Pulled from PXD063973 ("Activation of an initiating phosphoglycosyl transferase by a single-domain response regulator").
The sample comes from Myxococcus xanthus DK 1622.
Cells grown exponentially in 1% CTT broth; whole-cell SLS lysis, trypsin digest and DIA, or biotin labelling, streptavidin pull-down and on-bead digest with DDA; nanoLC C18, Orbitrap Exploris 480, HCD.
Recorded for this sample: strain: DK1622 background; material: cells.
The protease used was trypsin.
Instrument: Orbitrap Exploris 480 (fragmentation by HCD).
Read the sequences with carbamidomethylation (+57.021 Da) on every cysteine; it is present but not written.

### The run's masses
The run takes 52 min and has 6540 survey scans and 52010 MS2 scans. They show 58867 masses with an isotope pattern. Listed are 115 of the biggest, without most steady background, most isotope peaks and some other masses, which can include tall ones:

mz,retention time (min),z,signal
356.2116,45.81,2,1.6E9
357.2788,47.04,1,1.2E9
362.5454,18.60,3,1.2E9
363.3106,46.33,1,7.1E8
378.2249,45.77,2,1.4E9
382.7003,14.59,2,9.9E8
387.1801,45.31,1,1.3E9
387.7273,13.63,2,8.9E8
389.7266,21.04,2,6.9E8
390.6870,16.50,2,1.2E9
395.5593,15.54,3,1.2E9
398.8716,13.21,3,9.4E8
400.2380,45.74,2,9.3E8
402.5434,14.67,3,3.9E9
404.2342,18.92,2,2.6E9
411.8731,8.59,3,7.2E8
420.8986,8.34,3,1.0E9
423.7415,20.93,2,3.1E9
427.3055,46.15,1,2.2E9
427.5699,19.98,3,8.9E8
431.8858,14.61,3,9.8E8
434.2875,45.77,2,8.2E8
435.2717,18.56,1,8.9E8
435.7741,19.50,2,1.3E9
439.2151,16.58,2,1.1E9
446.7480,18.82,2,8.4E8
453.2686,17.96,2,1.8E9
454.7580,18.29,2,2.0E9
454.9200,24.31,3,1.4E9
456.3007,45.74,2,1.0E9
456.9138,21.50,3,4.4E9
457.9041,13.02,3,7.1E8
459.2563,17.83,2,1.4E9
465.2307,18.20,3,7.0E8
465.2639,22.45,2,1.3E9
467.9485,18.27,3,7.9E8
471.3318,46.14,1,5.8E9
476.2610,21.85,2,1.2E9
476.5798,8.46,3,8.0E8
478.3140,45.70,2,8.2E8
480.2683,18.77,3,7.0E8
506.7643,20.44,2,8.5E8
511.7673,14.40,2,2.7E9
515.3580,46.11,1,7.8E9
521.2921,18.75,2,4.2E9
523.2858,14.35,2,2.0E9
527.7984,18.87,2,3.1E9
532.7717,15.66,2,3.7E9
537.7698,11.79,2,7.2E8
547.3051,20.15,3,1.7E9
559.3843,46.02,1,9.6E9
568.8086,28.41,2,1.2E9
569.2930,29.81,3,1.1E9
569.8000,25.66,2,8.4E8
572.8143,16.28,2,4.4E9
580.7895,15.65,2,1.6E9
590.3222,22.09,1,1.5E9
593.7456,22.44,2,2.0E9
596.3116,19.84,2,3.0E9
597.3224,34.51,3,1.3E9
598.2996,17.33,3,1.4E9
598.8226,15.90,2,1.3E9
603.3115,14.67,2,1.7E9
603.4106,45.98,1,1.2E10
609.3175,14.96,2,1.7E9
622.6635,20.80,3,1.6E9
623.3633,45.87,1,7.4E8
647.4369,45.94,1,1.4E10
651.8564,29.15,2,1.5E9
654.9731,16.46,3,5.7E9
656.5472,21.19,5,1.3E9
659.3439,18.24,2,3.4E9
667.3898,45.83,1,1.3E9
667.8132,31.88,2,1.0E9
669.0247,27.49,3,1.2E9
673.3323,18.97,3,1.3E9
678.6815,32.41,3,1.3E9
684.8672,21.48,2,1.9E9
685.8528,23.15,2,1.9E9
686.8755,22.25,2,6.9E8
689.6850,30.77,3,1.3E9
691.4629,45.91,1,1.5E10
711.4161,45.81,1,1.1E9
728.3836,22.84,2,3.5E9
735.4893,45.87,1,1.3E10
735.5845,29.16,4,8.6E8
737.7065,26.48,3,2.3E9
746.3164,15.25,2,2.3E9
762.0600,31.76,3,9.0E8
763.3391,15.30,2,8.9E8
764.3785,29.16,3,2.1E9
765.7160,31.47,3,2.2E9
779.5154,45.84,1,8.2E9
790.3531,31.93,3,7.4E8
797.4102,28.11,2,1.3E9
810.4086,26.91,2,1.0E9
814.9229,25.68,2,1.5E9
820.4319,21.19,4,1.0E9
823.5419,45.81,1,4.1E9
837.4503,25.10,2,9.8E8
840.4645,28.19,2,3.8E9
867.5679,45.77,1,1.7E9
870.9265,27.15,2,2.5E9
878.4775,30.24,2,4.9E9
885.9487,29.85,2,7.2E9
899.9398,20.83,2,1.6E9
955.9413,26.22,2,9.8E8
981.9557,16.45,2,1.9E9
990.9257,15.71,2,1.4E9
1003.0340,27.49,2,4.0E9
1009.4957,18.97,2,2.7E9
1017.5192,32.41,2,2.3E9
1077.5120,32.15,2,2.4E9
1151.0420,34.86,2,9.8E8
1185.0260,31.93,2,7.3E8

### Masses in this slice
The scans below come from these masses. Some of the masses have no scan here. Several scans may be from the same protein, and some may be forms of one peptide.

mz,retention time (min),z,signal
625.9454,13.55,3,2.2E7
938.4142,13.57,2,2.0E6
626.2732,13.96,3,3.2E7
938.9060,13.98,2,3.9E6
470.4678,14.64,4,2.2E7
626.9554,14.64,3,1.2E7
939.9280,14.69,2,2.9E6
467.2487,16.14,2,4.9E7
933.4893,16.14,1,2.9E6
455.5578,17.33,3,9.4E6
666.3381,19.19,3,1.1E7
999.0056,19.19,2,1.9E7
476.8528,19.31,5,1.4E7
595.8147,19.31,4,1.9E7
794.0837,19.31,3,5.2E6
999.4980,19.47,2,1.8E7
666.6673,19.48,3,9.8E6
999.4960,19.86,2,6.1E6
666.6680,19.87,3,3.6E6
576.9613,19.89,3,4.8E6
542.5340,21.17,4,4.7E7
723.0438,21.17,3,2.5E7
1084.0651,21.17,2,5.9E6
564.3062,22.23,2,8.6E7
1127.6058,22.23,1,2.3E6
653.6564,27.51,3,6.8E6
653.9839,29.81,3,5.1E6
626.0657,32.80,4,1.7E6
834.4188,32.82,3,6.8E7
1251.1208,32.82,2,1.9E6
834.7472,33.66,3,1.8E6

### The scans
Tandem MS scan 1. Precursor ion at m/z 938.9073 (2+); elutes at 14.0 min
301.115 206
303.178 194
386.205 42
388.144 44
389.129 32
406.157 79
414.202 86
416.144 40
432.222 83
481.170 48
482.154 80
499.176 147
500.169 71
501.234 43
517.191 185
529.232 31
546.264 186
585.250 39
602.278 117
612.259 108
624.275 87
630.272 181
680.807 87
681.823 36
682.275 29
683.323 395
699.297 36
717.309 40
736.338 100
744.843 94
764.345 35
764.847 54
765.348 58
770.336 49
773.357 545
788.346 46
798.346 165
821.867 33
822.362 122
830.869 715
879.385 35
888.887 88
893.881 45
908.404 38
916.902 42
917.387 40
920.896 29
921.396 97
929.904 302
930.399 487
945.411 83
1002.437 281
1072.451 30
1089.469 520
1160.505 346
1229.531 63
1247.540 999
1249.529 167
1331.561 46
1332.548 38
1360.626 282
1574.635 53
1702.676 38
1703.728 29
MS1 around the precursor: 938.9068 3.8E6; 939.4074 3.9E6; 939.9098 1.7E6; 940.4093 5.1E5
ID: TDN[+0.9840]GQISASGFDHNEQR, probability 99%
Peak annotations: 303.178 y2, 432.222 y3, 546.264 y4, 683.323 y5, 798.346 y6, 945.411 y7, 1002.437 y8, 1089.469 y9, 1160.505 y10, 1247.540 y11, 624.275 y11^2+, 1360.626 y12, 680.807 y12^2+, 744.843 y13^2+, 773.357 y14^2+, 830.869 y15^2+, 389.129 b4, 517.191 b5, 630.272 b6, 717.309 b7, 788.346 b8, 1331.561 b13, 1574.635 b15, 1702.676 b16, 414.202 y3-H2O, 529.232 y4-NH3, 1072.451 y9-NH3, 1229.531 y11-H2O, 736.338 y13-NH3^2+, 764.345 y14-H2O^2+, 764.847 y14-NH3^2+, 821.867 y15-H2O^2+, 822.362 y15-NH3^2+, 879.385 y16-H2O^2+, 499.176 b5-H2O, 500.169 b5-NH3, 612.259 b6-H2O, 699.297 b7-H2O, 770.336 b8-H2O, 602.278 a6, 929.904 prec-H2O^2+, 930.399 prec-NH3^2+, 301.115 internal N[+0.9840]GQ, 386.205 internal GQIS, 416.144 internal DN[+0.9840]GQ, 765.348 y14-NH3^2+ M+1

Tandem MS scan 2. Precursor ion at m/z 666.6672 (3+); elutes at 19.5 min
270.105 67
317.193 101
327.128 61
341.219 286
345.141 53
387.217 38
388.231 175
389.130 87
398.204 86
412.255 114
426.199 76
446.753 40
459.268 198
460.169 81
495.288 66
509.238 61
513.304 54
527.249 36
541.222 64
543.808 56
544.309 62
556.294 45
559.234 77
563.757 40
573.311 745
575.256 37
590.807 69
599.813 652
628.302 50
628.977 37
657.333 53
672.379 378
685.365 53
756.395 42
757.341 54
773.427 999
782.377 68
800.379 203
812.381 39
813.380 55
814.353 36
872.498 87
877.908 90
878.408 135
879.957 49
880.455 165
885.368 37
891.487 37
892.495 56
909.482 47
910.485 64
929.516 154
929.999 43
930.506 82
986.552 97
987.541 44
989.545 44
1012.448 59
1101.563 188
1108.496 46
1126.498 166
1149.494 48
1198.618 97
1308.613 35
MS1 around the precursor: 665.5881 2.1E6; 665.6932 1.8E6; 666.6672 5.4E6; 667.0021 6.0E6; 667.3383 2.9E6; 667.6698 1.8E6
ID: IQVATGDDPN[+0.9840]GGVTVNAAAAR, probability 98%
Peak annotations: 317.193 y3, 388.231 y4, 459.268 y5, 573.311 y6, 672.379 y7, 773.427 y8, 387.217 y8^2+, 872.498 y9, 929.516 y10, 1101.563 y12, 1198.618 y13, 599.813 y13^2+, 628.977 y20^3+, 341.219 b3, 412.255 b4, 513.304 b5, 800.379 b8, 1126.498 b12, 756.395 y8-NH3, 590.807 y13-H2O^2+, 495.288 b5-H2O, 1108.496 b12-H2O, 1308.613 b14-H2O, 327.128 internal PN[+0.9840]GG, 345.141 internal ATGD, 389.130 internal TGDD, 426.199 internal PN[+0.9840]GGV, 527.249 internal PN[+0.9840]GGVT

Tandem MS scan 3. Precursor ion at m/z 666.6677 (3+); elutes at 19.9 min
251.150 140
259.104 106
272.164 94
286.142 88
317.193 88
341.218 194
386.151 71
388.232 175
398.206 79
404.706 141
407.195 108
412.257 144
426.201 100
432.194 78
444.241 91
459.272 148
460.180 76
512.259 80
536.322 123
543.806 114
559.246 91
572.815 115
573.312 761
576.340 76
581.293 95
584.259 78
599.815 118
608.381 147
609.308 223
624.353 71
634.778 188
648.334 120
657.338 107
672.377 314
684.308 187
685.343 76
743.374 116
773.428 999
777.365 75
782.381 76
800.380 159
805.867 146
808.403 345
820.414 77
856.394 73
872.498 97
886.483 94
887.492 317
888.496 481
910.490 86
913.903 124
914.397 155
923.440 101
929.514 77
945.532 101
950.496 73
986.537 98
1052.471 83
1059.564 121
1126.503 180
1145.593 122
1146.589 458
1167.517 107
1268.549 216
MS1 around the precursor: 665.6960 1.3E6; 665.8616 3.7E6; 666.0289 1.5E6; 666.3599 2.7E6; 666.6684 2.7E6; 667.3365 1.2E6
Same precursor as scan 2 and at about the same time. Shared peaks include scan 2's y4, y5, y6, y7, y8, y9, y10 and y13^2+.
ID: IQVATGDDPN[+0.9840]GGVTVNAAAAR, probability 95%
Peak annotations: 317.193 y3, 388.232 y4, 459.272 y5, 573.312 y6, 672.377 y7, 773.428 y8, 872.498 y9, 929.514 y10, 986.537 y11, 599.815 y13^2+, 341.218 b3, 412.257 b4, 685.343 b7, 800.380 b8, 1126.503 b12, 272.164 internal VAT, 426.201 internal PN[+0.9840]GGV

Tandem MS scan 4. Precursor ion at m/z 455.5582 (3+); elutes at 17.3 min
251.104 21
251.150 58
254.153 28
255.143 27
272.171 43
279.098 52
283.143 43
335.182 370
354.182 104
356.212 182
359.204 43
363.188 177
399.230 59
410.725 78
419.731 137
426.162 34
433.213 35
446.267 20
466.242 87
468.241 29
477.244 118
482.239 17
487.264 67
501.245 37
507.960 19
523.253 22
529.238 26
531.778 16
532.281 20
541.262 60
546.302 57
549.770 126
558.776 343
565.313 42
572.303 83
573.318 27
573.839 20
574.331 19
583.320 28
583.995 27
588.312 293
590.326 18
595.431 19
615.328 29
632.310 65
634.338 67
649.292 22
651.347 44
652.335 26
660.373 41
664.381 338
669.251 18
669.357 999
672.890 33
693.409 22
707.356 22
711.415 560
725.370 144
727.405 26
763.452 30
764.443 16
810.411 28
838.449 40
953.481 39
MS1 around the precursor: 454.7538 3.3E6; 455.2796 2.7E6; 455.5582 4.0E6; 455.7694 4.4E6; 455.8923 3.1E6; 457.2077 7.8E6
ID: TFYDLHTQSPR, probability 99%
Peak annotations: 272.171 y2, 359.204 y3, 487.264 y4, 588.312 y5, 725.370 y6, 363.188 y6^2+, 838.449 y7, 419.731 y7^2+, 953.481 y8, 477.244 y8^2+, 558.776 y9^2+, 632.310 y10^2+, 255.143 y2-NH3, 707.356 y6-H2O, 354.182 y6-H2O^2+, 410.725 y7-H2O^2+, 468.241 y8-H2O^2+, 549.770 y9-H2O^2+, 529.238 internal YDLH

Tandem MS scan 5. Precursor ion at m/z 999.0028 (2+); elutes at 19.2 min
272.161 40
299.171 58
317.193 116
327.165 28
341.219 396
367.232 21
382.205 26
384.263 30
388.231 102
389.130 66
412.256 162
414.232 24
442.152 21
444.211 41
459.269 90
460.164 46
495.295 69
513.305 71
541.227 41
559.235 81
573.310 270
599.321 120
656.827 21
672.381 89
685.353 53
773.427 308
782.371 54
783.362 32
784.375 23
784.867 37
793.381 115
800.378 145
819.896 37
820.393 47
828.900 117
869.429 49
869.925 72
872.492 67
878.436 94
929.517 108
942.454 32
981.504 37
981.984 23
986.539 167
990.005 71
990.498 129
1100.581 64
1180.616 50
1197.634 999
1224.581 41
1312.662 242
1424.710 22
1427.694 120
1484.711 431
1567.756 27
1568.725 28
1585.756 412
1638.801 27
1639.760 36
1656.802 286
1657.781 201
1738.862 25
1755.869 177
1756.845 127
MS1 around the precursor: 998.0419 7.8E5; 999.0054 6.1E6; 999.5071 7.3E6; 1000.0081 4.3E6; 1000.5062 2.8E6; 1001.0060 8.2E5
Compared with scan 2, the neutral mass is about 0.99 Da lighter. Recurring here: scan 2's y3, y4, y5, y6, y7, y8, y9 and y10. Moved by the same mass, divided by the ion's charge: scan 2's y12 to 1100.581, y13 to 1197.634, y13^2+ to 599.321.
ID: IQVATGDDPNGGVTVNAAAAR, probability 99%
Peak annotations: 317.193 y3, 388.231 y4, 459.269 y5, 573.310 y6, 672.381 y7, 773.427 y8, 872.492 y9, 929.517 y10, 986.539 y11, 1100.581 y12, 1197.634 y13, 599.321 y13^2+, 1312.662 y14, 1427.694 y15, 1484.711 y16, 1585.756 y17, 793.381 y17^2+, 1656.802 y18, 828.900 y18^2+, 1755.869 y19, 878.436 y19^2+, 341.219 b3, 412.256 b4, 513.305 b5, 685.353 b7, 800.378 b8, 1224.581 b13, 1424.710 b15, 1180.616 y13-NH3, 1567.756 y17-H2O, 1568.725 y17-NH3, 784.375 y17-H2O^2+, 784.867 y17-NH3^2+, 1639.760 y18-NH3, 819.896 y18-H2O^2+, 820.393 y18-NH3^2+, 869.429 y19-H2O^2+, 869.925 y19-NH3^2+, 495.295 b5-H2O, 782.371 b8-H2O, 384.263 a4, 990.005 prec-H2O^2+, 990.498 prec-NH3^2+, 272.161 internal VAT, 299.171 internal QVA, 389.130 internal TGDD, 414.232 internal VTVN

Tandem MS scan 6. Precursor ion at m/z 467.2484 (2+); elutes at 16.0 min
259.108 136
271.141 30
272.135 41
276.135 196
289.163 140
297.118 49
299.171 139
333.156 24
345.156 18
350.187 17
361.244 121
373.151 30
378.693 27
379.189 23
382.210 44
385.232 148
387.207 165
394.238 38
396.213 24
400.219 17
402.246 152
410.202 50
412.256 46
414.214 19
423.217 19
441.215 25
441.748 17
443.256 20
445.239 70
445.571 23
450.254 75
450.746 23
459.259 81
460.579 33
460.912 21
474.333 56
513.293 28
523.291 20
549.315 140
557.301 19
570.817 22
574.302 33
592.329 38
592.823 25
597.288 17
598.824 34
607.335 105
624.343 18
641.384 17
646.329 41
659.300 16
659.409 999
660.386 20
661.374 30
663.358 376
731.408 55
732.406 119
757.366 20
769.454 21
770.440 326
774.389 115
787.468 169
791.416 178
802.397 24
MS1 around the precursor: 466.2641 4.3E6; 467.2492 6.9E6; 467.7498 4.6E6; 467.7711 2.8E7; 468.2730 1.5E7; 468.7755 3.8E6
ID: AAQNFLNR, probability 99%
Peak annotations: 289.163 y2, 402.246 y3, 549.315 y4, 663.358 y5, 791.416 y6, 396.213 y6^2+, 271.141 b3, 272.135 y2-NH3, 646.329 y5-NH3, 774.389 y6-NH3, 423.217 y7-NH3^2+
Probable second peptide in the scan: FQGQIITK, 2+, precursor 467.77. Ions: 276.135 b2, 333.156 b3, 361.244 y3, 474.333 y4, 574.302 b5, 659.409 y6, 787.468 y7

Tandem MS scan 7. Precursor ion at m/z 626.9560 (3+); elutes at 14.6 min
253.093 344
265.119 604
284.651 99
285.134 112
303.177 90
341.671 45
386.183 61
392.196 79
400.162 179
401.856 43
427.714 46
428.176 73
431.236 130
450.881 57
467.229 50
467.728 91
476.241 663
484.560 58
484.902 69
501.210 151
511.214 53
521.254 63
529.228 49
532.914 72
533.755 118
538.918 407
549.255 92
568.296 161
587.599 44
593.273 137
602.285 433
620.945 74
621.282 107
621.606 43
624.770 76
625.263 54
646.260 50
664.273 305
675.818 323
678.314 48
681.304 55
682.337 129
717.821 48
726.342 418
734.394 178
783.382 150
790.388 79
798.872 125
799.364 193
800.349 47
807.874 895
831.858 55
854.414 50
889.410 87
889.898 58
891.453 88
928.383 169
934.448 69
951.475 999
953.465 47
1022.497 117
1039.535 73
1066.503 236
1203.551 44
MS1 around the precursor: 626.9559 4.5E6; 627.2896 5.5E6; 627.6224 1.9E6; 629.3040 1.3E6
ID: TYYTFHDPATNHQQR, probability 99%
Peak annotations: 303.177 y2, 431.236 y3, 568.296 y4, 284.651 y4^2+, 682.337 y5, 341.671 y5^2+, 783.382 y6, 392.196 y6^2+, 427.714 y7^2+, 951.475 y8, 476.241 y8^2+, 1066.503 y9, 533.755 y9^2+, 1203.551 y10, 602.285 y10^2+, 675.818 y11^2+, 726.342 y12^2+, 484.560 y12^3+, 807.874 y13^2+, 538.918 y13^3+, 889.410 y14^2+, 265.119 b2, 529.228 b4, 928.383 b7, 934.448 y8-NH3, 467.728 y8-NH3^2+, 593.273 y10-H2O^2+, 798.872 y13-H2O^2+, 799.364 y13-NH3^2+, 511.214 b4-H2O, 620.945 prec-H2O^3+, 621.282 prec-NH3^3+, 253.093 internal HD, 285.134 internal FH, 386.183 internal TFH, 400.162 internal FHD, 501.210 internal TFHD

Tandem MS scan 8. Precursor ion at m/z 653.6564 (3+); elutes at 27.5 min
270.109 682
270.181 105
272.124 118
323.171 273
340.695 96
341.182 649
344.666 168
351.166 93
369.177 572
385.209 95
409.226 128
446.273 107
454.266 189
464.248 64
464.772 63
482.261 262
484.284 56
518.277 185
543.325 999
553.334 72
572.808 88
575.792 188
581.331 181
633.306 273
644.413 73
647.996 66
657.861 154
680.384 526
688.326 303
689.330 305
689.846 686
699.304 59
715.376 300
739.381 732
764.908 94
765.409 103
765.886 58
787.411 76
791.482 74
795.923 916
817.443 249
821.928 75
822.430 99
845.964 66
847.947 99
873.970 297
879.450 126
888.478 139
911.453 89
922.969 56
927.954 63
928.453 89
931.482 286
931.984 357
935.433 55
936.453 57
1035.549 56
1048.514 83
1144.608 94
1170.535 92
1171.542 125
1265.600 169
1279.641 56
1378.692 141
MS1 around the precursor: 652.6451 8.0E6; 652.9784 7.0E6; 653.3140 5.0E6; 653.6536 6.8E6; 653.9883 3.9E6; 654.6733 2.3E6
ID: NSDNVDGITDHFVVITGR, probability 90%
Peak annotations: 446.273 y4, 644.413 y6, 791.482 y7, 464.772 y8^2+, 1144.608 y10, 572.808 y10^2+, 657.861 y12^2+, 715.376 y13^2+, 764.908 y14^2+, 821.928 y15^2+, 879.450 y16^2+, 922.969 y17^2+, 699.304 b13-NH3^2+, 765.409 y14^2+ M+1, 822.430 y15^2+ M+1

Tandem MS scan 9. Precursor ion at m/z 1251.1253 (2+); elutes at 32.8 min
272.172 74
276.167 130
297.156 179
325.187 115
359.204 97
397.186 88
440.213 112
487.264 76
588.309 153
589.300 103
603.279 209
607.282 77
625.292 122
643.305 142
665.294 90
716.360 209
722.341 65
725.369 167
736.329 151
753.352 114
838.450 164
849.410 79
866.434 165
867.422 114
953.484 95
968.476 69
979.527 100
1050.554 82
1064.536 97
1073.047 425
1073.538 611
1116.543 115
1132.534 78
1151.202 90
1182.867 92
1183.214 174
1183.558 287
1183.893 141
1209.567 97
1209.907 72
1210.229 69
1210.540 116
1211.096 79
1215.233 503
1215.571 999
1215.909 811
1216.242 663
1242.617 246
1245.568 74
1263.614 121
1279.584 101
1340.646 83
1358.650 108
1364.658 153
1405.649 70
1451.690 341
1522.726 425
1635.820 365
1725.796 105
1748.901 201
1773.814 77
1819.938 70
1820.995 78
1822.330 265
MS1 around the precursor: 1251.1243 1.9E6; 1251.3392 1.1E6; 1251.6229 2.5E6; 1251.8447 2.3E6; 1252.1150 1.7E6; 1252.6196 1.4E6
Relative to scan 4, this peptide measures about 1136.58 Da heavier. Shared peaks include scan 4's y2, y3, y4, y5, y6, y7 and y8.
ID: AGLDPNNALLASTFYDLHTQSPR, probability 99%
Peak annotations: 272.172 y2, 359.204 y3, 487.264 y4, 588.309 y5, 725.369 y6, 838.450 y7, 953.484 y8, 1116.543 y9, 1263.614 y10, 1364.658 y11, 1451.690 y12, 1522.726 y13, 1635.820 y14, 1748.901 y15, 1819.938 y16, 1073.047 y19^2+, 753.352 b8, 866.434 b9, 979.527 b10, 1050.554 b11, 1064.536 y19-NH3^2+, 665.294 b7-NH3, 736.329 b8-NH3, 849.410 b9-NH3, 1242.617 prec-NH3^2+, 397.186 internal PNNA, 440.213 internal LDPN

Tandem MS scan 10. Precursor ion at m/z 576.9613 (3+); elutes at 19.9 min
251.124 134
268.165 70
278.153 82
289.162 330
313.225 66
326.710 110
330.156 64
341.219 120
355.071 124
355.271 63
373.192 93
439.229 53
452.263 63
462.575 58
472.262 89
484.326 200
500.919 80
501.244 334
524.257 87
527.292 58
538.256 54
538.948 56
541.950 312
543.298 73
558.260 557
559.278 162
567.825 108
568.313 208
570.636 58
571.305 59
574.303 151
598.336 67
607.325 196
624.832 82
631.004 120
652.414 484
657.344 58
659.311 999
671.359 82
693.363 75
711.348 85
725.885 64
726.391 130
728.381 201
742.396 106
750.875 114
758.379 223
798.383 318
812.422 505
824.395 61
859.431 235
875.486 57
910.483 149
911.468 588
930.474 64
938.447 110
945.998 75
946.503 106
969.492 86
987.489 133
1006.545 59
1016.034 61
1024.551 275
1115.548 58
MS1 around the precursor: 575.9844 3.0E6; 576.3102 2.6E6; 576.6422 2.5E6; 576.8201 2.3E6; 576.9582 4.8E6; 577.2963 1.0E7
ID: AAVVMAAGAGATVTGPDNR, probability 99%
Peak annotations: 289.162 y2, 501.244 y4, 251.124 y4^2+, 558.260 y5, 659.311 y6, 330.156 y6^2+, 758.379 y7, 859.431 y8, 930.474 y9, 987.489 y10, 1115.548 y12, 341.219 b4, 472.262 b5, 543.298 b6, 671.359 b8, 742.396 b9, 969.492 y10-H2O, 313.225 a4, 373.192 internal VMAA
Probable second peptide in the scan: KLLSGQFTMK, 2+, precursor 576.83. Ions: 278.153 y2, 355.271 b3, 711.348 y6, 798.383 y7, 911.468 y8, 1006.545 b9, 1024.551 y9

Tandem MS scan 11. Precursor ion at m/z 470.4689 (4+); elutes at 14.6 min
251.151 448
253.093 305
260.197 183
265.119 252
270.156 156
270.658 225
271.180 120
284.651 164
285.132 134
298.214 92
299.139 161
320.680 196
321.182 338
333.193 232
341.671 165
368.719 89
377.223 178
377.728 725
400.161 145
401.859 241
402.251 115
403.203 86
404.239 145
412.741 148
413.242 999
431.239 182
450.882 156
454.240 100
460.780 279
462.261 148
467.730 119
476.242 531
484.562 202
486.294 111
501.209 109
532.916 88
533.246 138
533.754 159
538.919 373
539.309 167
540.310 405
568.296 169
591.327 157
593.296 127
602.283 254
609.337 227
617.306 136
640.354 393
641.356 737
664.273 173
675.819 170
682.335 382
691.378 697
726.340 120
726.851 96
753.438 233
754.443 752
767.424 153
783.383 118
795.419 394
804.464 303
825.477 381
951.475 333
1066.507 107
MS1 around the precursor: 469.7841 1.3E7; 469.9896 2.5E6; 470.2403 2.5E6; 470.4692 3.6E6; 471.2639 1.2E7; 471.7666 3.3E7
Same neutral mass as scan 7, in a different charge state and at about the same time. Recurring here: scan 7's y8^2+, y9, y9^2+, y10^2+, y11^2+, y12^2+, y12^3+ and y13^3+.
ID: TYYTFHDPATNHQQR, probability 99%
Peak annotations: 431.239 y3, 568.296 y4, 284.651 y4^2+, 682.335 y5, 341.671 y5^2+, 783.383 y6, 951.475 y8, 476.242 y8^2+, 1066.507 y9, 533.754 y9^2+, 602.283 y10^2+, 401.859 y10^3+, 675.819 y11^2+, 450.882 y11^3+, 726.340 y12^2+, 484.562 y12^3+, 538.919 y13^3+, 265.119 b2, 467.730 y8-NH3^2+, 400.161 internal FHD, 501.209 internal TFHD

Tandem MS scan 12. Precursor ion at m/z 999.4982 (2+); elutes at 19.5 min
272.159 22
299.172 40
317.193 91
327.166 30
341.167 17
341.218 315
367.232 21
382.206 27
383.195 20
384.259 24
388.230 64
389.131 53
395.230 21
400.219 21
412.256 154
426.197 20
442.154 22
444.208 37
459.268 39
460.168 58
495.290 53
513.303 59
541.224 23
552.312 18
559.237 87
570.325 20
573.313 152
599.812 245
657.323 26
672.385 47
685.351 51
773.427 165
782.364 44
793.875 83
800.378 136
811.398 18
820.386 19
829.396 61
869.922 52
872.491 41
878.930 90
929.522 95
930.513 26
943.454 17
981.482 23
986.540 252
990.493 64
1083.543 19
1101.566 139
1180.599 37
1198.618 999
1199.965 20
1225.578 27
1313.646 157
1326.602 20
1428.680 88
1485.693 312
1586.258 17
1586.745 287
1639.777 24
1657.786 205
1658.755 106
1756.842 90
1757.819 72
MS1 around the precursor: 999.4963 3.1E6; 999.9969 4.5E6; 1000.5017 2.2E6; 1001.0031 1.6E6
Same neutral mass as scan 3, at another charge and at about the same time. Shared peaks include scan 3's y5, y6, y7, y8, y9, y10, y11 and y13^2+.
ID: IQVATGDDPN[+0.9840]GGVTVNAAAAR, probability 99%
Peak annotations: 317.193 y3, 388.230 y4, 459.268 y5, 573.313 y6, 672.385 y7, 773.427 y8, 872.491 y9, 929.522 y10, 986.540 y11, 1101.566 y12, 1198.618 y13, 599.812 y13^2+, 1313.646 y14, 657.323 y14^2+, 1428.680 y15, 1485.693 y16, 1586.745 y17, 793.875 y17^2+, 1657.786 y18, 829.396 y18^2+, 1756.842 y19, 878.930 y19^2+, 341.218 b3, 412.256 b4, 513.303 b5, 570.325 b6, 685.351 b7, 800.378 b8, 1225.578 b13, 1180.599 y13-H2O, 1639.777 y18-H2O, 820.386 y18-H2O^2+, 869.922 y19-H2O^2+, 395.230 b4-NH3, 495.290 b5-H2O, 552.312 b6-H2O, 782.364 b8-H2O, 384.259 a4, 990.493 prec-H2O^2+, 272.159 internal VAT, 299.172 internal QVA, 389.131 internal TGDD, 400.219 internal QVAT, 426.197 internal PN[+0.9840]GGV

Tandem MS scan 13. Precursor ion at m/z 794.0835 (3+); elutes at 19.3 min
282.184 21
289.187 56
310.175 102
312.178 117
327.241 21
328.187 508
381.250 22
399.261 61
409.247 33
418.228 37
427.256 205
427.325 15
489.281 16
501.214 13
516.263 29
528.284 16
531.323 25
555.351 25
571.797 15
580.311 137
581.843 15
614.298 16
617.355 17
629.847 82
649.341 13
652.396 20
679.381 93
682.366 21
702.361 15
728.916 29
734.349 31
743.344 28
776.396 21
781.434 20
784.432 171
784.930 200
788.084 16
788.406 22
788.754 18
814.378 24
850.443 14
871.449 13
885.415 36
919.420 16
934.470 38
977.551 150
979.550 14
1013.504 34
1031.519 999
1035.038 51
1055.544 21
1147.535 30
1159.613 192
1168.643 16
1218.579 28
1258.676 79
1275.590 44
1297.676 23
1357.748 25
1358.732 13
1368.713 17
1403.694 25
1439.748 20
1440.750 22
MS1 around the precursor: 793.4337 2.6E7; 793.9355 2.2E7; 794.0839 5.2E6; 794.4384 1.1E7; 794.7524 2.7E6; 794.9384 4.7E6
ID: GREYIDGQLDAGKPVVVGVDHR, probability 90%
Peak annotations: 312.178 y2, 682.366 y6, 781.434 y7, 977.551 y9, 489.281 y9^2+, 581.843 y11^2+, 617.355 y12^2+, 734.349 b6, 919.420 b8, 1147.535 b10, 1218.579 b11, 1275.590 b12, 1403.694 b13, 702.361 b13^2+, 1035.038 b20^2+, 788.084 prec-H2O^3+, 788.406 prec-NH3^3+
Probable second peptide in the scan: EVVVKPGTNMIEAAK, 2+, precursor 793.43. Ions: 289.187 y3, 328.187 b3, 418.228 y4, 427.256 b4, 555.351 b5, 776.396 y7, 934.470 y9, 1031.519 y10, 1159.613 y11, 1168.643 b11, 1357.748 y13, 1368.713 b13

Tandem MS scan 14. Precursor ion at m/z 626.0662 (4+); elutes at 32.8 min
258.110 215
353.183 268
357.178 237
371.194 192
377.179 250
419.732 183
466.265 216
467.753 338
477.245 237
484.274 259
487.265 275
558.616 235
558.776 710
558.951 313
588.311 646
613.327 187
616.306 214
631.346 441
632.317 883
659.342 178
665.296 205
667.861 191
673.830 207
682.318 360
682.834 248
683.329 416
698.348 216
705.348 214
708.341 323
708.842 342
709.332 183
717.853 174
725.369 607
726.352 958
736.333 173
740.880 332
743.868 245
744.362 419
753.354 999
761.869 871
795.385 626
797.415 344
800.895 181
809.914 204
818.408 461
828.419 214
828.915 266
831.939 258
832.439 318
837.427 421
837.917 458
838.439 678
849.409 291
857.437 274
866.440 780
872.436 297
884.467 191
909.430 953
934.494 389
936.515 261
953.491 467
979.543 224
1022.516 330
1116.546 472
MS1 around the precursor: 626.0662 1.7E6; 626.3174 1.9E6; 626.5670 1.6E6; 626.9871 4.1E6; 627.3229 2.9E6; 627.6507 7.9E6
Same neutral mass as scan 9, at another charge and at about the same time. Shared peaks include scan 9's b8, b9, y4, y5, y6, y8 and y9.
ID: AGLDPNNALLASTFYDLHTQSPR, probability 99%
Peak annotations: 487.265 y4, 588.311 y5, 725.369 y6, 419.732 y7^2+, 953.491 y8, 477.245 y8^2+, 1116.546 y9, 558.776 y9^2+, 632.317 y10^2+, 682.834 y11^2+, 726.352 y12^2+, 761.869 y13^2+, 818.408 y14^2+, 357.178 b4, 682.318 b7, 753.354 b8, 866.440 b9, 708.341 y6-NH3, 673.830 y11-H2O^2+, 665.296 b7-NH3, 736.333 b8-NH3, 849.409 b9-NH3, 838.439 a9
Probable second peptide in the scan: EQIIFPEINYDQIEK, 3+, precursor 626.99. Ions: 258.110 b2, 371.194 b3, 484.274 b4, 631.346 b5, 857.437 b7, 909.430 y7, 1022.516 y8

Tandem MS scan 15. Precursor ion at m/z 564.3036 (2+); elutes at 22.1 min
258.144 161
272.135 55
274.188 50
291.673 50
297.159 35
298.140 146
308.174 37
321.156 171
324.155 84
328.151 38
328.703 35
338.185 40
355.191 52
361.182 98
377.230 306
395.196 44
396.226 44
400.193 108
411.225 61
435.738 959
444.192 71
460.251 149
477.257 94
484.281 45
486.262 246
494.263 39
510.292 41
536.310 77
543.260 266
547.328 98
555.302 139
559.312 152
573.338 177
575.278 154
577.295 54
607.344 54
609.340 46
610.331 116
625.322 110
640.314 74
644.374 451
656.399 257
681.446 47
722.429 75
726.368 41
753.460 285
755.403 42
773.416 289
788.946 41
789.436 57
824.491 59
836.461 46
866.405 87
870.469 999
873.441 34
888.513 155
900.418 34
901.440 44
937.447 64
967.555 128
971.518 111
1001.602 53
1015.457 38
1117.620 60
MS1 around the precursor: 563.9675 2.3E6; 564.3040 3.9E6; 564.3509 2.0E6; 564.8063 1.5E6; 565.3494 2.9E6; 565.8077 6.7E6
ID: GVTPEALVDAR, probability 99%
Peak annotations: 361.182 y3, 460.251 y4, 573.338 y5, 644.374 y6, 773.416 y7, 870.469 y8, 435.738 y8^2+, 971.518 y9, 486.262 y9^2+, 258.144 b3, 755.403 y7-H2O, 477.257 y9-H2O^2+, 555.302 prec-H2O^2+, 298.140 internal PEA, 328.151 internal TPE, 411.225 internal PEAL, 510.292 internal PEALV, 625.322 internal PEALVD
Probable second peptide in the scan: VPAQM[+15.9949]PPEAPPELVAK, 3+, precursor 563.97. Ions: 396.226 b4, 543.260 b5, 640.314 b6, 656.399 y6, 824.491 y8, 866.405 b8, 937.447 b9

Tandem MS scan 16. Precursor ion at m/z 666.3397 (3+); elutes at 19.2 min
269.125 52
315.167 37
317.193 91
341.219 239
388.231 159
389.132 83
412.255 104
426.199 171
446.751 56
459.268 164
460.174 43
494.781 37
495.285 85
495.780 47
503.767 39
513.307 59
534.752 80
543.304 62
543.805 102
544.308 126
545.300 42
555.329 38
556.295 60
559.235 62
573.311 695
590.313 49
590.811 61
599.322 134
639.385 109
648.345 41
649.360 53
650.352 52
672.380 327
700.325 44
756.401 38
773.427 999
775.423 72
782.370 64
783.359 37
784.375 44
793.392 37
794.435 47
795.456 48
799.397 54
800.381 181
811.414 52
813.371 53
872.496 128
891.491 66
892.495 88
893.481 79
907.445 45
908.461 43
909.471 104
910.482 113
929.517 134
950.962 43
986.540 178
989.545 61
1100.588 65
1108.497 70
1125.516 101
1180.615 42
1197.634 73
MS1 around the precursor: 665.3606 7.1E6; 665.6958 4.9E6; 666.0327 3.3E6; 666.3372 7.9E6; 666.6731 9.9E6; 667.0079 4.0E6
The same neutral mass as scan 5, at another charge and at about the same time. The peaks in common include scan 5's y7, y8, y9, y10, y11, y12, y13 and y13^2+.
ID: IQVATGDDPNGGVTVNAAAAR, probability 99%
Peak annotations: 317.193 y3, 388.231 y4, 459.268 y5, 573.311 y6, 672.380 y7, 773.427 y8, 872.496 y9, 929.517 y10, 986.540 y11, 1100.588 y12, 1197.634 y13, 599.322 y13^2+, 341.219 b3, 412.255 b4, 513.307 b5, 800.381 b8, 1125.516 b12, 756.401 y8-NH3, 1180.615 y13-NH3, 590.313 y13-H2O^2+, 590.811 y13-NH3^2+, 784.375 y17-H2O^2+, 782.370 b8-H2O, 783.359 b8-NH3, 1108.497 b12-NH3, 269.125 internal PNG, 315.167 internal TVN, 389.132 internal TGDD

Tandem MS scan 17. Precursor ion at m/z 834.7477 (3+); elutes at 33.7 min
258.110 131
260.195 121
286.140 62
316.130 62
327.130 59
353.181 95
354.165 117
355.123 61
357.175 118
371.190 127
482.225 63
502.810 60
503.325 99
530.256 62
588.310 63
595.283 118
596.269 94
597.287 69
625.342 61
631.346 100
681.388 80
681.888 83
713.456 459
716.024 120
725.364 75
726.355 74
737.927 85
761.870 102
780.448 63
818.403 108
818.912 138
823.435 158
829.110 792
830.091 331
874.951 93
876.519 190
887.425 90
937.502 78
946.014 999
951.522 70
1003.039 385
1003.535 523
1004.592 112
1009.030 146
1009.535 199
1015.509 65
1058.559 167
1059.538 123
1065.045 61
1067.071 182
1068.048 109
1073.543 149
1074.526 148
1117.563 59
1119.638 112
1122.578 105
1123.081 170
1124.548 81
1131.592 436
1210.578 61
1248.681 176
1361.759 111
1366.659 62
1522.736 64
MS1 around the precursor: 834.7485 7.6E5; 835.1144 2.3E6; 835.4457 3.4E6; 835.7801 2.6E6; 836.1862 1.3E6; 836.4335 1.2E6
ID: AGLDPNN[+0.9840]ALLASTFYDLHTQSPR, probability 45%; alternatively AGLDPN[+0.9840]NALLASTFYDLHTQSPR, probability 35%; alternatively another sequence or form, probability 20%
Peak annotations, taking the likeliest candidate: 588.310 y5, 725.364 y6, 726.355 y12^2+, 1522.736 y13, 761.870 y13^2+, 818.403 y14^2+, 874.951 y15^2+, 1073.543 y19^2+, 357.175 b4, 286.140 y5-NH3^2+, 818.912 y14^2+ M+1

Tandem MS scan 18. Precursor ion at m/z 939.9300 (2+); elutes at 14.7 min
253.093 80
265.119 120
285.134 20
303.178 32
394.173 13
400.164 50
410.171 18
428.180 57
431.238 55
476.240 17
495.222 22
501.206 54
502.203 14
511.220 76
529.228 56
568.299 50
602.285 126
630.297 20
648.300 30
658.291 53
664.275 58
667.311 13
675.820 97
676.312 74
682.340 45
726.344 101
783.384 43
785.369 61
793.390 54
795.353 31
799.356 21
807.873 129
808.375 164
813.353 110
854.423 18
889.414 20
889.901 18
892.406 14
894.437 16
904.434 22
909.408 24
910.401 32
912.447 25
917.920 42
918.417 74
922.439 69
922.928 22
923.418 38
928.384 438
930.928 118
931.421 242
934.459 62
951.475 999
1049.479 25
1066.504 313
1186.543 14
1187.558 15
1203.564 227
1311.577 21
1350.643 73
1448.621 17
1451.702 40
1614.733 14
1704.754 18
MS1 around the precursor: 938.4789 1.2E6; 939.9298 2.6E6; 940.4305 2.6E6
Same neutral mass as scan 7, in a different charge state and at about the same time. The peaks in common include scan 7's y8^2+, y9, y10, y10^2+, y11^2+, y12^2+, y13^2+ and y14^2+.
ID: TYYTFHDPATNHQQR, probability 99%
Peak annotations: 303.178 y2, 431.238 y3, 568.299 y4, 682.340 y5, 783.384 y6, 854.423 y7, 951.475 y8, 476.240 y8^2+, 1066.504 y9, 1203.564 y10, 602.285 y10^2+, 1350.643 y11, 675.820 y11^2+, 1451.702 y12, 726.344 y12^2+, 1614.733 y13, 807.873 y13^2+, 889.414 y14^2+, 265.119 b2, 428.180 b3, 529.228 b4, 813.353 b6, 928.384 b7, 1311.577 b11, 1448.621 b12, 1704.754 b14, 934.459 y8-NH3, 1049.479 y9-NH3, 1186.543 y10-NH3, 667.311 y11-NH3^2+, 799.356 y13-NH3^2+, 410.171 b3-H2O, 511.220 b4-H2O, 658.291 b5-H2O, 795.353 b6-H2O, 930.928 prec-H2O^2+, 931.421 prec-NH3^2+, 253.093 internal HD, 285.134 internal FH, 400.164 internal FHD, 501.206 internal TFHD, 808.375 y13^2+ M+1

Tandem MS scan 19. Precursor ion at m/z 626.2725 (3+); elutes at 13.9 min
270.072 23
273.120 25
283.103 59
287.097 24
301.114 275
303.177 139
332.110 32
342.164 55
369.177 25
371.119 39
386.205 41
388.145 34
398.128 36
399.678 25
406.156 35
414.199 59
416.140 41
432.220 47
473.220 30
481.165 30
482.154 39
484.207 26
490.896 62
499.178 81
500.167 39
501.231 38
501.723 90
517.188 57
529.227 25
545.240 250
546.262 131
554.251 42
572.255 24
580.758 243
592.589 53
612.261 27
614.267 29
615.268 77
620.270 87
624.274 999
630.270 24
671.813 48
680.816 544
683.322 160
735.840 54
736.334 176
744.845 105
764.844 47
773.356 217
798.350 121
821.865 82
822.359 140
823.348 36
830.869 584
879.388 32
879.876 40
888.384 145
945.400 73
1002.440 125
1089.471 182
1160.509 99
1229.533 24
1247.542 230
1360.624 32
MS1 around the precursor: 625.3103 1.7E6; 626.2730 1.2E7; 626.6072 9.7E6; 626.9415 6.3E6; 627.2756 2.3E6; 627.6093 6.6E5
The same neutral mass as scan 1, in a different charge state and at about the same time. The peaks in common include that scan's y10, y11, y11^2+, y12, y12^2+, y13^2+, y14^2+ and y15^2+.
ID: TDN[+0.9840]GQISASGFDHNEQR, probability 99%
Peak annotations: 303.177 y2, 432.220 y3, 546.262 y4, 683.322 y5, 342.164 y5^2+, 798.350 y6, 399.678 y6^2+, 1002.440 y8, 501.723 y8^2+, 1089.471 y9, 545.240 y9^2+, 1160.509 y10, 580.758 y10^2+, 1247.542 y11, 624.274 y11^2+, 1360.624 y12, 680.816 y12^2+, 744.845 y13^2+, 773.356 y14^2+, 830.869 y15^2+, 554.251 y15^3+, 888.384 y16^2+, 592.589 y16^3+, 332.110 b3, 517.188 b5, 630.270 b6, 1229.533 y11-H2O, 615.268 y11-H2O^2+, 671.813 y12-H2O^2+, 735.840 y13-H2O^2+, 736.334 y13-NH3^2+, 764.844 y14-NH3^2+, 821.865 y15-H2O^2+, 822.359 y15-NH3^2+, 879.876 y16-NH3^2+, 371.119 b4-H2O, 499.178 b5-H2O, 500.167 b5-NH3, 612.261 b6-H2O, 620.270 prec-H2O^3+, 301.114 internal N[+0.9840]GQ, 386.205 internal GQIS, 414.199 internal N[+0.9840]GQI, 416.140 internal DN[+0.9840]GQ

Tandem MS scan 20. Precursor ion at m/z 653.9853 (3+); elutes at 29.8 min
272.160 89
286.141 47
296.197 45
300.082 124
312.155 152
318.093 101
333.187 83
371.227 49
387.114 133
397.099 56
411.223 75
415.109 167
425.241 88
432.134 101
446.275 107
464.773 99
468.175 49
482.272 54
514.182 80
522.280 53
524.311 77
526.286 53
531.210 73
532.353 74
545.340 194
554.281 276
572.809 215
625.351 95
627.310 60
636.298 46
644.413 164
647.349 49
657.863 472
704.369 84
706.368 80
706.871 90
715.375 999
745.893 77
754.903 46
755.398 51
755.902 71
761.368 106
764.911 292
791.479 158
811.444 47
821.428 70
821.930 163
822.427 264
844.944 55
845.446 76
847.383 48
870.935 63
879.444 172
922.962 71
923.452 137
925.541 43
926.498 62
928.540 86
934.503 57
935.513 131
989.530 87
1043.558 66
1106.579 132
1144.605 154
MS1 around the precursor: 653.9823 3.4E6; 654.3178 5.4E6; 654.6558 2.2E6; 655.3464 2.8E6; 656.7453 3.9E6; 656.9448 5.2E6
Compared with scan 8, this peptide measures about 0.99 Da heavier. The peaks in common include scan 8's y10, y10^2+, y12^2+, y13^2+, y14^2+, y15^2+, y16^2+ and y17^2+.
ID: N[+0.9840]SDNVDGITDHFVVITGR, probability 90%
Peak annotations: 333.187 y3, 446.275 y4, 545.340 y5, 644.413 y6, 791.479 y7, 928.540 y8, 464.773 y8^2+, 1043.558 y9, 522.280 y9^2+, 1144.605 y10, 572.809 y10^2+, 657.863 y12^2+, 715.375 y13^2+, 764.911 y14^2+, 821.930 y15^2+, 879.444 y16^2+, 922.962 y17^2+, 318.093 b3, 432.134 b4, 531.210 b5, 706.368 y13-H2O^2+, 706.871 y13-NH3^2+, 755.902 y14-H2O^2+, 870.935 y16-NH3^2+, 300.082 b3-H2O, 415.109 b4-NH3, 514.182 b5-NH3, 272.160 internal GIT, 286.141 internal DGI, 371.227 internal VITG, 822.427 y15^2+ M+1

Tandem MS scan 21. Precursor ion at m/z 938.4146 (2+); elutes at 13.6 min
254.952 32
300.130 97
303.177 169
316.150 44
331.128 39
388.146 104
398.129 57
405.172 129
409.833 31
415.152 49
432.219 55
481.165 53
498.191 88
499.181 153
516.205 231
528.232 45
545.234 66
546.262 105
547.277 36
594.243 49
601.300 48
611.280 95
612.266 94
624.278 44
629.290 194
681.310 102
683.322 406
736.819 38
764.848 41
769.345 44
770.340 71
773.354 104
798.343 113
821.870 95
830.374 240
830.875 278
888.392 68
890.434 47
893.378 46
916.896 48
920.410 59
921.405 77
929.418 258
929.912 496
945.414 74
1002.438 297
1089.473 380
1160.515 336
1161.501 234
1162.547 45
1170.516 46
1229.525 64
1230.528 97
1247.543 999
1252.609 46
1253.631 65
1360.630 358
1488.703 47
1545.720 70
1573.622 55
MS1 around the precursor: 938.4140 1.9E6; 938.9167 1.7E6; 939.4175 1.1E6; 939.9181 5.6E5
Relative to scan 19, the neutral mass is about 0.98 Da lighter. The peaks in common include that scan's y8, y9, y9^2+, y10, y11, y11^2+, y12 and y14^2+. Moved by the same mass, divided by the ion's charge: that scan's b3 to 331.128, b5 to 516.205, b6 to 629.290, y15^2+ to 830.374.
ID: TDNGQISASGFDHNEQR, probability 99%
Peak annotations: 303.177 y2, 432.219 y3, 546.262 y4, 683.322 y5, 798.343 y6, 945.414 y7, 1002.438 y8, 1089.473 y9, 545.234 y9^2+, 1160.515 y10, 1247.543 y11, 624.278 y11^2+, 1360.630 y12, 1488.703 y13, 1545.720 y14, 773.354 y14^2+, 830.374 y15^2+, 331.128 b3, 388.146 b4, 516.205 b5, 629.290 b6, 1573.622 b15, 1229.525 y11-H2O, 1230.528 y11-NH3, 764.848 y14-NH3^2+, 821.870 y15-NH3^2+, 498.191 b5-H2O, 499.181 b5-NH3, 611.280 b6-H2O, 612.266 b6-NH3, 769.345 b8-H2O, 770.340 b8-NH3, 929.418 prec-H2O^2+, 929.912 prec-NH3^2+, 300.130 internal NGQ, 830.875 y15^2+ M+1

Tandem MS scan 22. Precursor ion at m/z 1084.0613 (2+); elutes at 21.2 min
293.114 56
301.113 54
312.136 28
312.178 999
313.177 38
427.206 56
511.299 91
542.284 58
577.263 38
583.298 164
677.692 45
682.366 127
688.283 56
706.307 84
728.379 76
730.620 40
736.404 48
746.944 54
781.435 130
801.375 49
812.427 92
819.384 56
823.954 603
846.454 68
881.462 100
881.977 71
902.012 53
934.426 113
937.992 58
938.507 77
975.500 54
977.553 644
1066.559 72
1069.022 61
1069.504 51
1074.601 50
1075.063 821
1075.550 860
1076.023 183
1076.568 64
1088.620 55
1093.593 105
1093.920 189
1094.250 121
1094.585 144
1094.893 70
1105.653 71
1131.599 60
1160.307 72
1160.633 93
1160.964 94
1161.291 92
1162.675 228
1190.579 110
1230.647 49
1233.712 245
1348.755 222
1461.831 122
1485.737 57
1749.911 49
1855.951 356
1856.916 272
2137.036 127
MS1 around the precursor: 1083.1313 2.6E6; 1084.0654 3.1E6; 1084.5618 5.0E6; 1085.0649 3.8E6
Compared with scan 13, this peptide measures about 213.12 Da lighter. Recurring here: that scan's y2, y6, y7 and y9. Moved by the same mass: scan 13's b8 to 706.307 (b6 here), b10 to 934.426 (b8 here), b13 to 1190.579 (b11 here).
ID: EYIDGQLDAGKPVVVGVDHR, probability 99%
Peak annotations: 312.178 y2, 427.206 y3, 583.298 y5, 682.366 y6, 781.435 y7, 977.553 y9, 1105.653 y10, 1162.675 y11, 1233.712 y12, 1348.755 y13, 1461.831 y14, 823.954 y16^2+, 881.462 y17^2+, 293.114 b2, 706.307 b6, 819.384 b7, 934.426 b8, 1190.579 b11, 1855.951 b18, 1088.620 y10-NH3, 801.375 b7-H2O, 812.427 b16-H2O^2+, 1075.063 prec-H2O^2+, 1075.550 prec-NH3^2+

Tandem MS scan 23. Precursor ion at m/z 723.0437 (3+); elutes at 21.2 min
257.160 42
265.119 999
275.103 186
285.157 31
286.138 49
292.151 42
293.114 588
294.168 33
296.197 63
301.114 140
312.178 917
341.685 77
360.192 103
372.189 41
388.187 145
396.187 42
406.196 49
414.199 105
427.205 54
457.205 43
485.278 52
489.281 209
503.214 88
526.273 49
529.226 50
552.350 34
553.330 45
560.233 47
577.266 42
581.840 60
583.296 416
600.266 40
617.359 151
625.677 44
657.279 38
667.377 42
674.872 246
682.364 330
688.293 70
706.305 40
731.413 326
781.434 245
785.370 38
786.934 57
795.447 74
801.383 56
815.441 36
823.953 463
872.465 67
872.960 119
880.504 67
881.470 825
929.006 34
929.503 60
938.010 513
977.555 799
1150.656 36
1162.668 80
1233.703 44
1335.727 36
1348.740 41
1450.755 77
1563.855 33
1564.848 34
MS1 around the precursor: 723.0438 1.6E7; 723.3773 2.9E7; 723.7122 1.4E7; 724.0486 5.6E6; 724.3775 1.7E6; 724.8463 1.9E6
The same neutral mass as scan 22, at another charge and at about the same time. Shared peaks include scan 22's y6, y7, y9, y11, y12, y13, y16^2+ and y17^2+.
ID: EYIDGQLDAGKPVVVGVDHR, probability 99%
Peak annotations: 312.178 y2, 427.205 y3, 526.273 y4, 583.296 y5, 292.151 y5^2+, 682.364 y6, 341.685 y6^2+, 781.434 y7, 880.504 y8, 977.555 y9, 489.281 y9^2+, 553.330 y10^2+, 1162.668 y11, 581.840 y11^2+, 1233.703 y12, 617.359 y12^2+, 1348.740 y13, 674.872 y13^2+, 731.413 y14^2+, 795.447 y15^2+, 823.953 y16^2+, 881.470 y17^2+, 938.010 y18^2+, 625.677 y18^3+, 293.114 b2, 406.196 b3, 706.305 b6, 294.168 y2-H2O, 786.934 y15-NH3^2+, 815.441 y16-NH3^2+, 872.465 y17-H2O^2+, 872.960 y17-NH3^2+, 929.006 y18-H2O^2+, 929.503 y18-NH3^2+, 275.103 b2-H2O, 388.187 b3-H2O, 503.214 b4-H2O, 560.233 b5-H2O, 688.293 b6-H2O, 801.383 b7-H2O, 265.119 a2, 257.160 internal AGK, 286.138 internal IDG, 296.197 internal PVV, 301.114 internal DGQ, 372.189 internal DAGK, 414.199 internal IDGQ

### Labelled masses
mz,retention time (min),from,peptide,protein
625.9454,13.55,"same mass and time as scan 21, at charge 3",TDNGQISASGFDHNEQR,LysM domain protein (Q1DEU1)
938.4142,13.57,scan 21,TDNGQISASGFDHNEQR,LysM domain protein (Q1DEU1)
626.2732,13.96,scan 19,TDN[+0.9840]GQISASGFDHNEQR,LysM domain protein (Q1DEU1)
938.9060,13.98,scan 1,TDN[+0.9840]GQISASGFDHNEQR,LysM domain protein (Q1DEU1)
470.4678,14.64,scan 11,TYYTFHDPATNHQQR,LysM domain protein (Q1DEU1)
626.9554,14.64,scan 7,TYYTFHDPATNHQQR,LysM domain protein (Q1DEU1)
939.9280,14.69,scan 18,TYYTFHDPATNHQQR,LysM domain protein (Q1DEU1)
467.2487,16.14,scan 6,AAQNFLNR,LysM domain protein (Q1DEU1)
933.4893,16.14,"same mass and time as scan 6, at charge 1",AAQNFLNR,LysM domain protein (Q1DEU1)
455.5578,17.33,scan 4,TFYDLHTQSPR,LysM domain protein (Q1DEU1)
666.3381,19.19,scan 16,IQVATGDDPNGGVTVNAAAAR,LysM domain protein (Q1DEU1)
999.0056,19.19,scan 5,IQVATGDDPNGGVTVNAAAAR,LysM domain protein (Q1DEU1)
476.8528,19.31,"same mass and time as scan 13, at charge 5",GREYIDGQLDAGKPVVVGVDHR,LysM domain protein (Q1DEU1)
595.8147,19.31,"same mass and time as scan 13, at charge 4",GREYIDGQLDAGKPVVVGVDHR,LysM domain protein (Q1DEU1)
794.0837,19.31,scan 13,GREYIDGQLDAGKPVVVGVDHR,LysM domain protein (Q1DEU1)
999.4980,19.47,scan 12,IQVATGDDPN[+0.9840]GGVTVNAAAAR,LysM domain protein (Q1DEU1)
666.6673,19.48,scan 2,IQVATGDDPN[+0.9840]GGVTVNAAAAR,LysM domain protein (Q1DEU1)
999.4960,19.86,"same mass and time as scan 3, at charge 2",IQVATGDDPN[+0.9840]GGVTVNAAAAR,LysM domain protein (Q1DEU1)
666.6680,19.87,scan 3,IQVATGDDPN[+0.9840]GGVTVNAAAAR,LysM domain protein (Q1DEU1)
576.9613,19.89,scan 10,AAVVMAAGAGATVTGPDNR,LysM domain protein (Q1DEU1)
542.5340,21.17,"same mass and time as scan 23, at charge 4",EYIDGQLDAGKPVVVGVDHR,LysM domain protein (Q1DEU1)
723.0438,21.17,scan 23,EYIDGQLDAGKPVVVGVDHR,LysM domain protein (Q1DEU1)
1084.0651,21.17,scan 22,EYIDGQLDAGKPVVVGVDHR,LysM domain protein (Q1DEU1)
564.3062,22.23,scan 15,GVTPEALVDAR,LysM domain protein (Q1DEU1)
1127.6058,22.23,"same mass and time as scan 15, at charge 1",GVTPEALVDAR,LysM domain protein (Q1DEU1)
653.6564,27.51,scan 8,NSDNVDGITDHFVVITGR,LysM domain protein (Q1DEU1)
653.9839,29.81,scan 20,N[+0.9840]SDNVDGITDHFVVITGR,LysM domain protein (Q1DEU1)
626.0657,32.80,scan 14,AGLDPNNALLASTFYDLHTQSPR,LysM domain protein (Q1DEU1)
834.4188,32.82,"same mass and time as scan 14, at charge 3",AGLDPNNALLASTFYDLHTQSPR,LysM domain protein (Q1DEU1)
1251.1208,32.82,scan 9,AGLDPNNALLASTFYDLHTQSPR,LysM domain protein (Q1DEU1)
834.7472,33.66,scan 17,AGLDPNN[+0.9840]ALLASTFYDLHTQSPR (site uncertain),LysM domain protein (Q1DEU1)

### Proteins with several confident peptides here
- Scans 1, 2, 3, 4, 5, 6, 7, 8, 9, 10, 11, 12, 13, 14, 15, 16, 17, 18, 19, 20, 21, 22 and 23: 11 peptides of LysM domain protein (MXAN_0563, Q1DEU1). These scans cover residues 198-228, 239-249, 255-271, 391-430, 432-453, 457-474 and 482-496 of its 539 residues.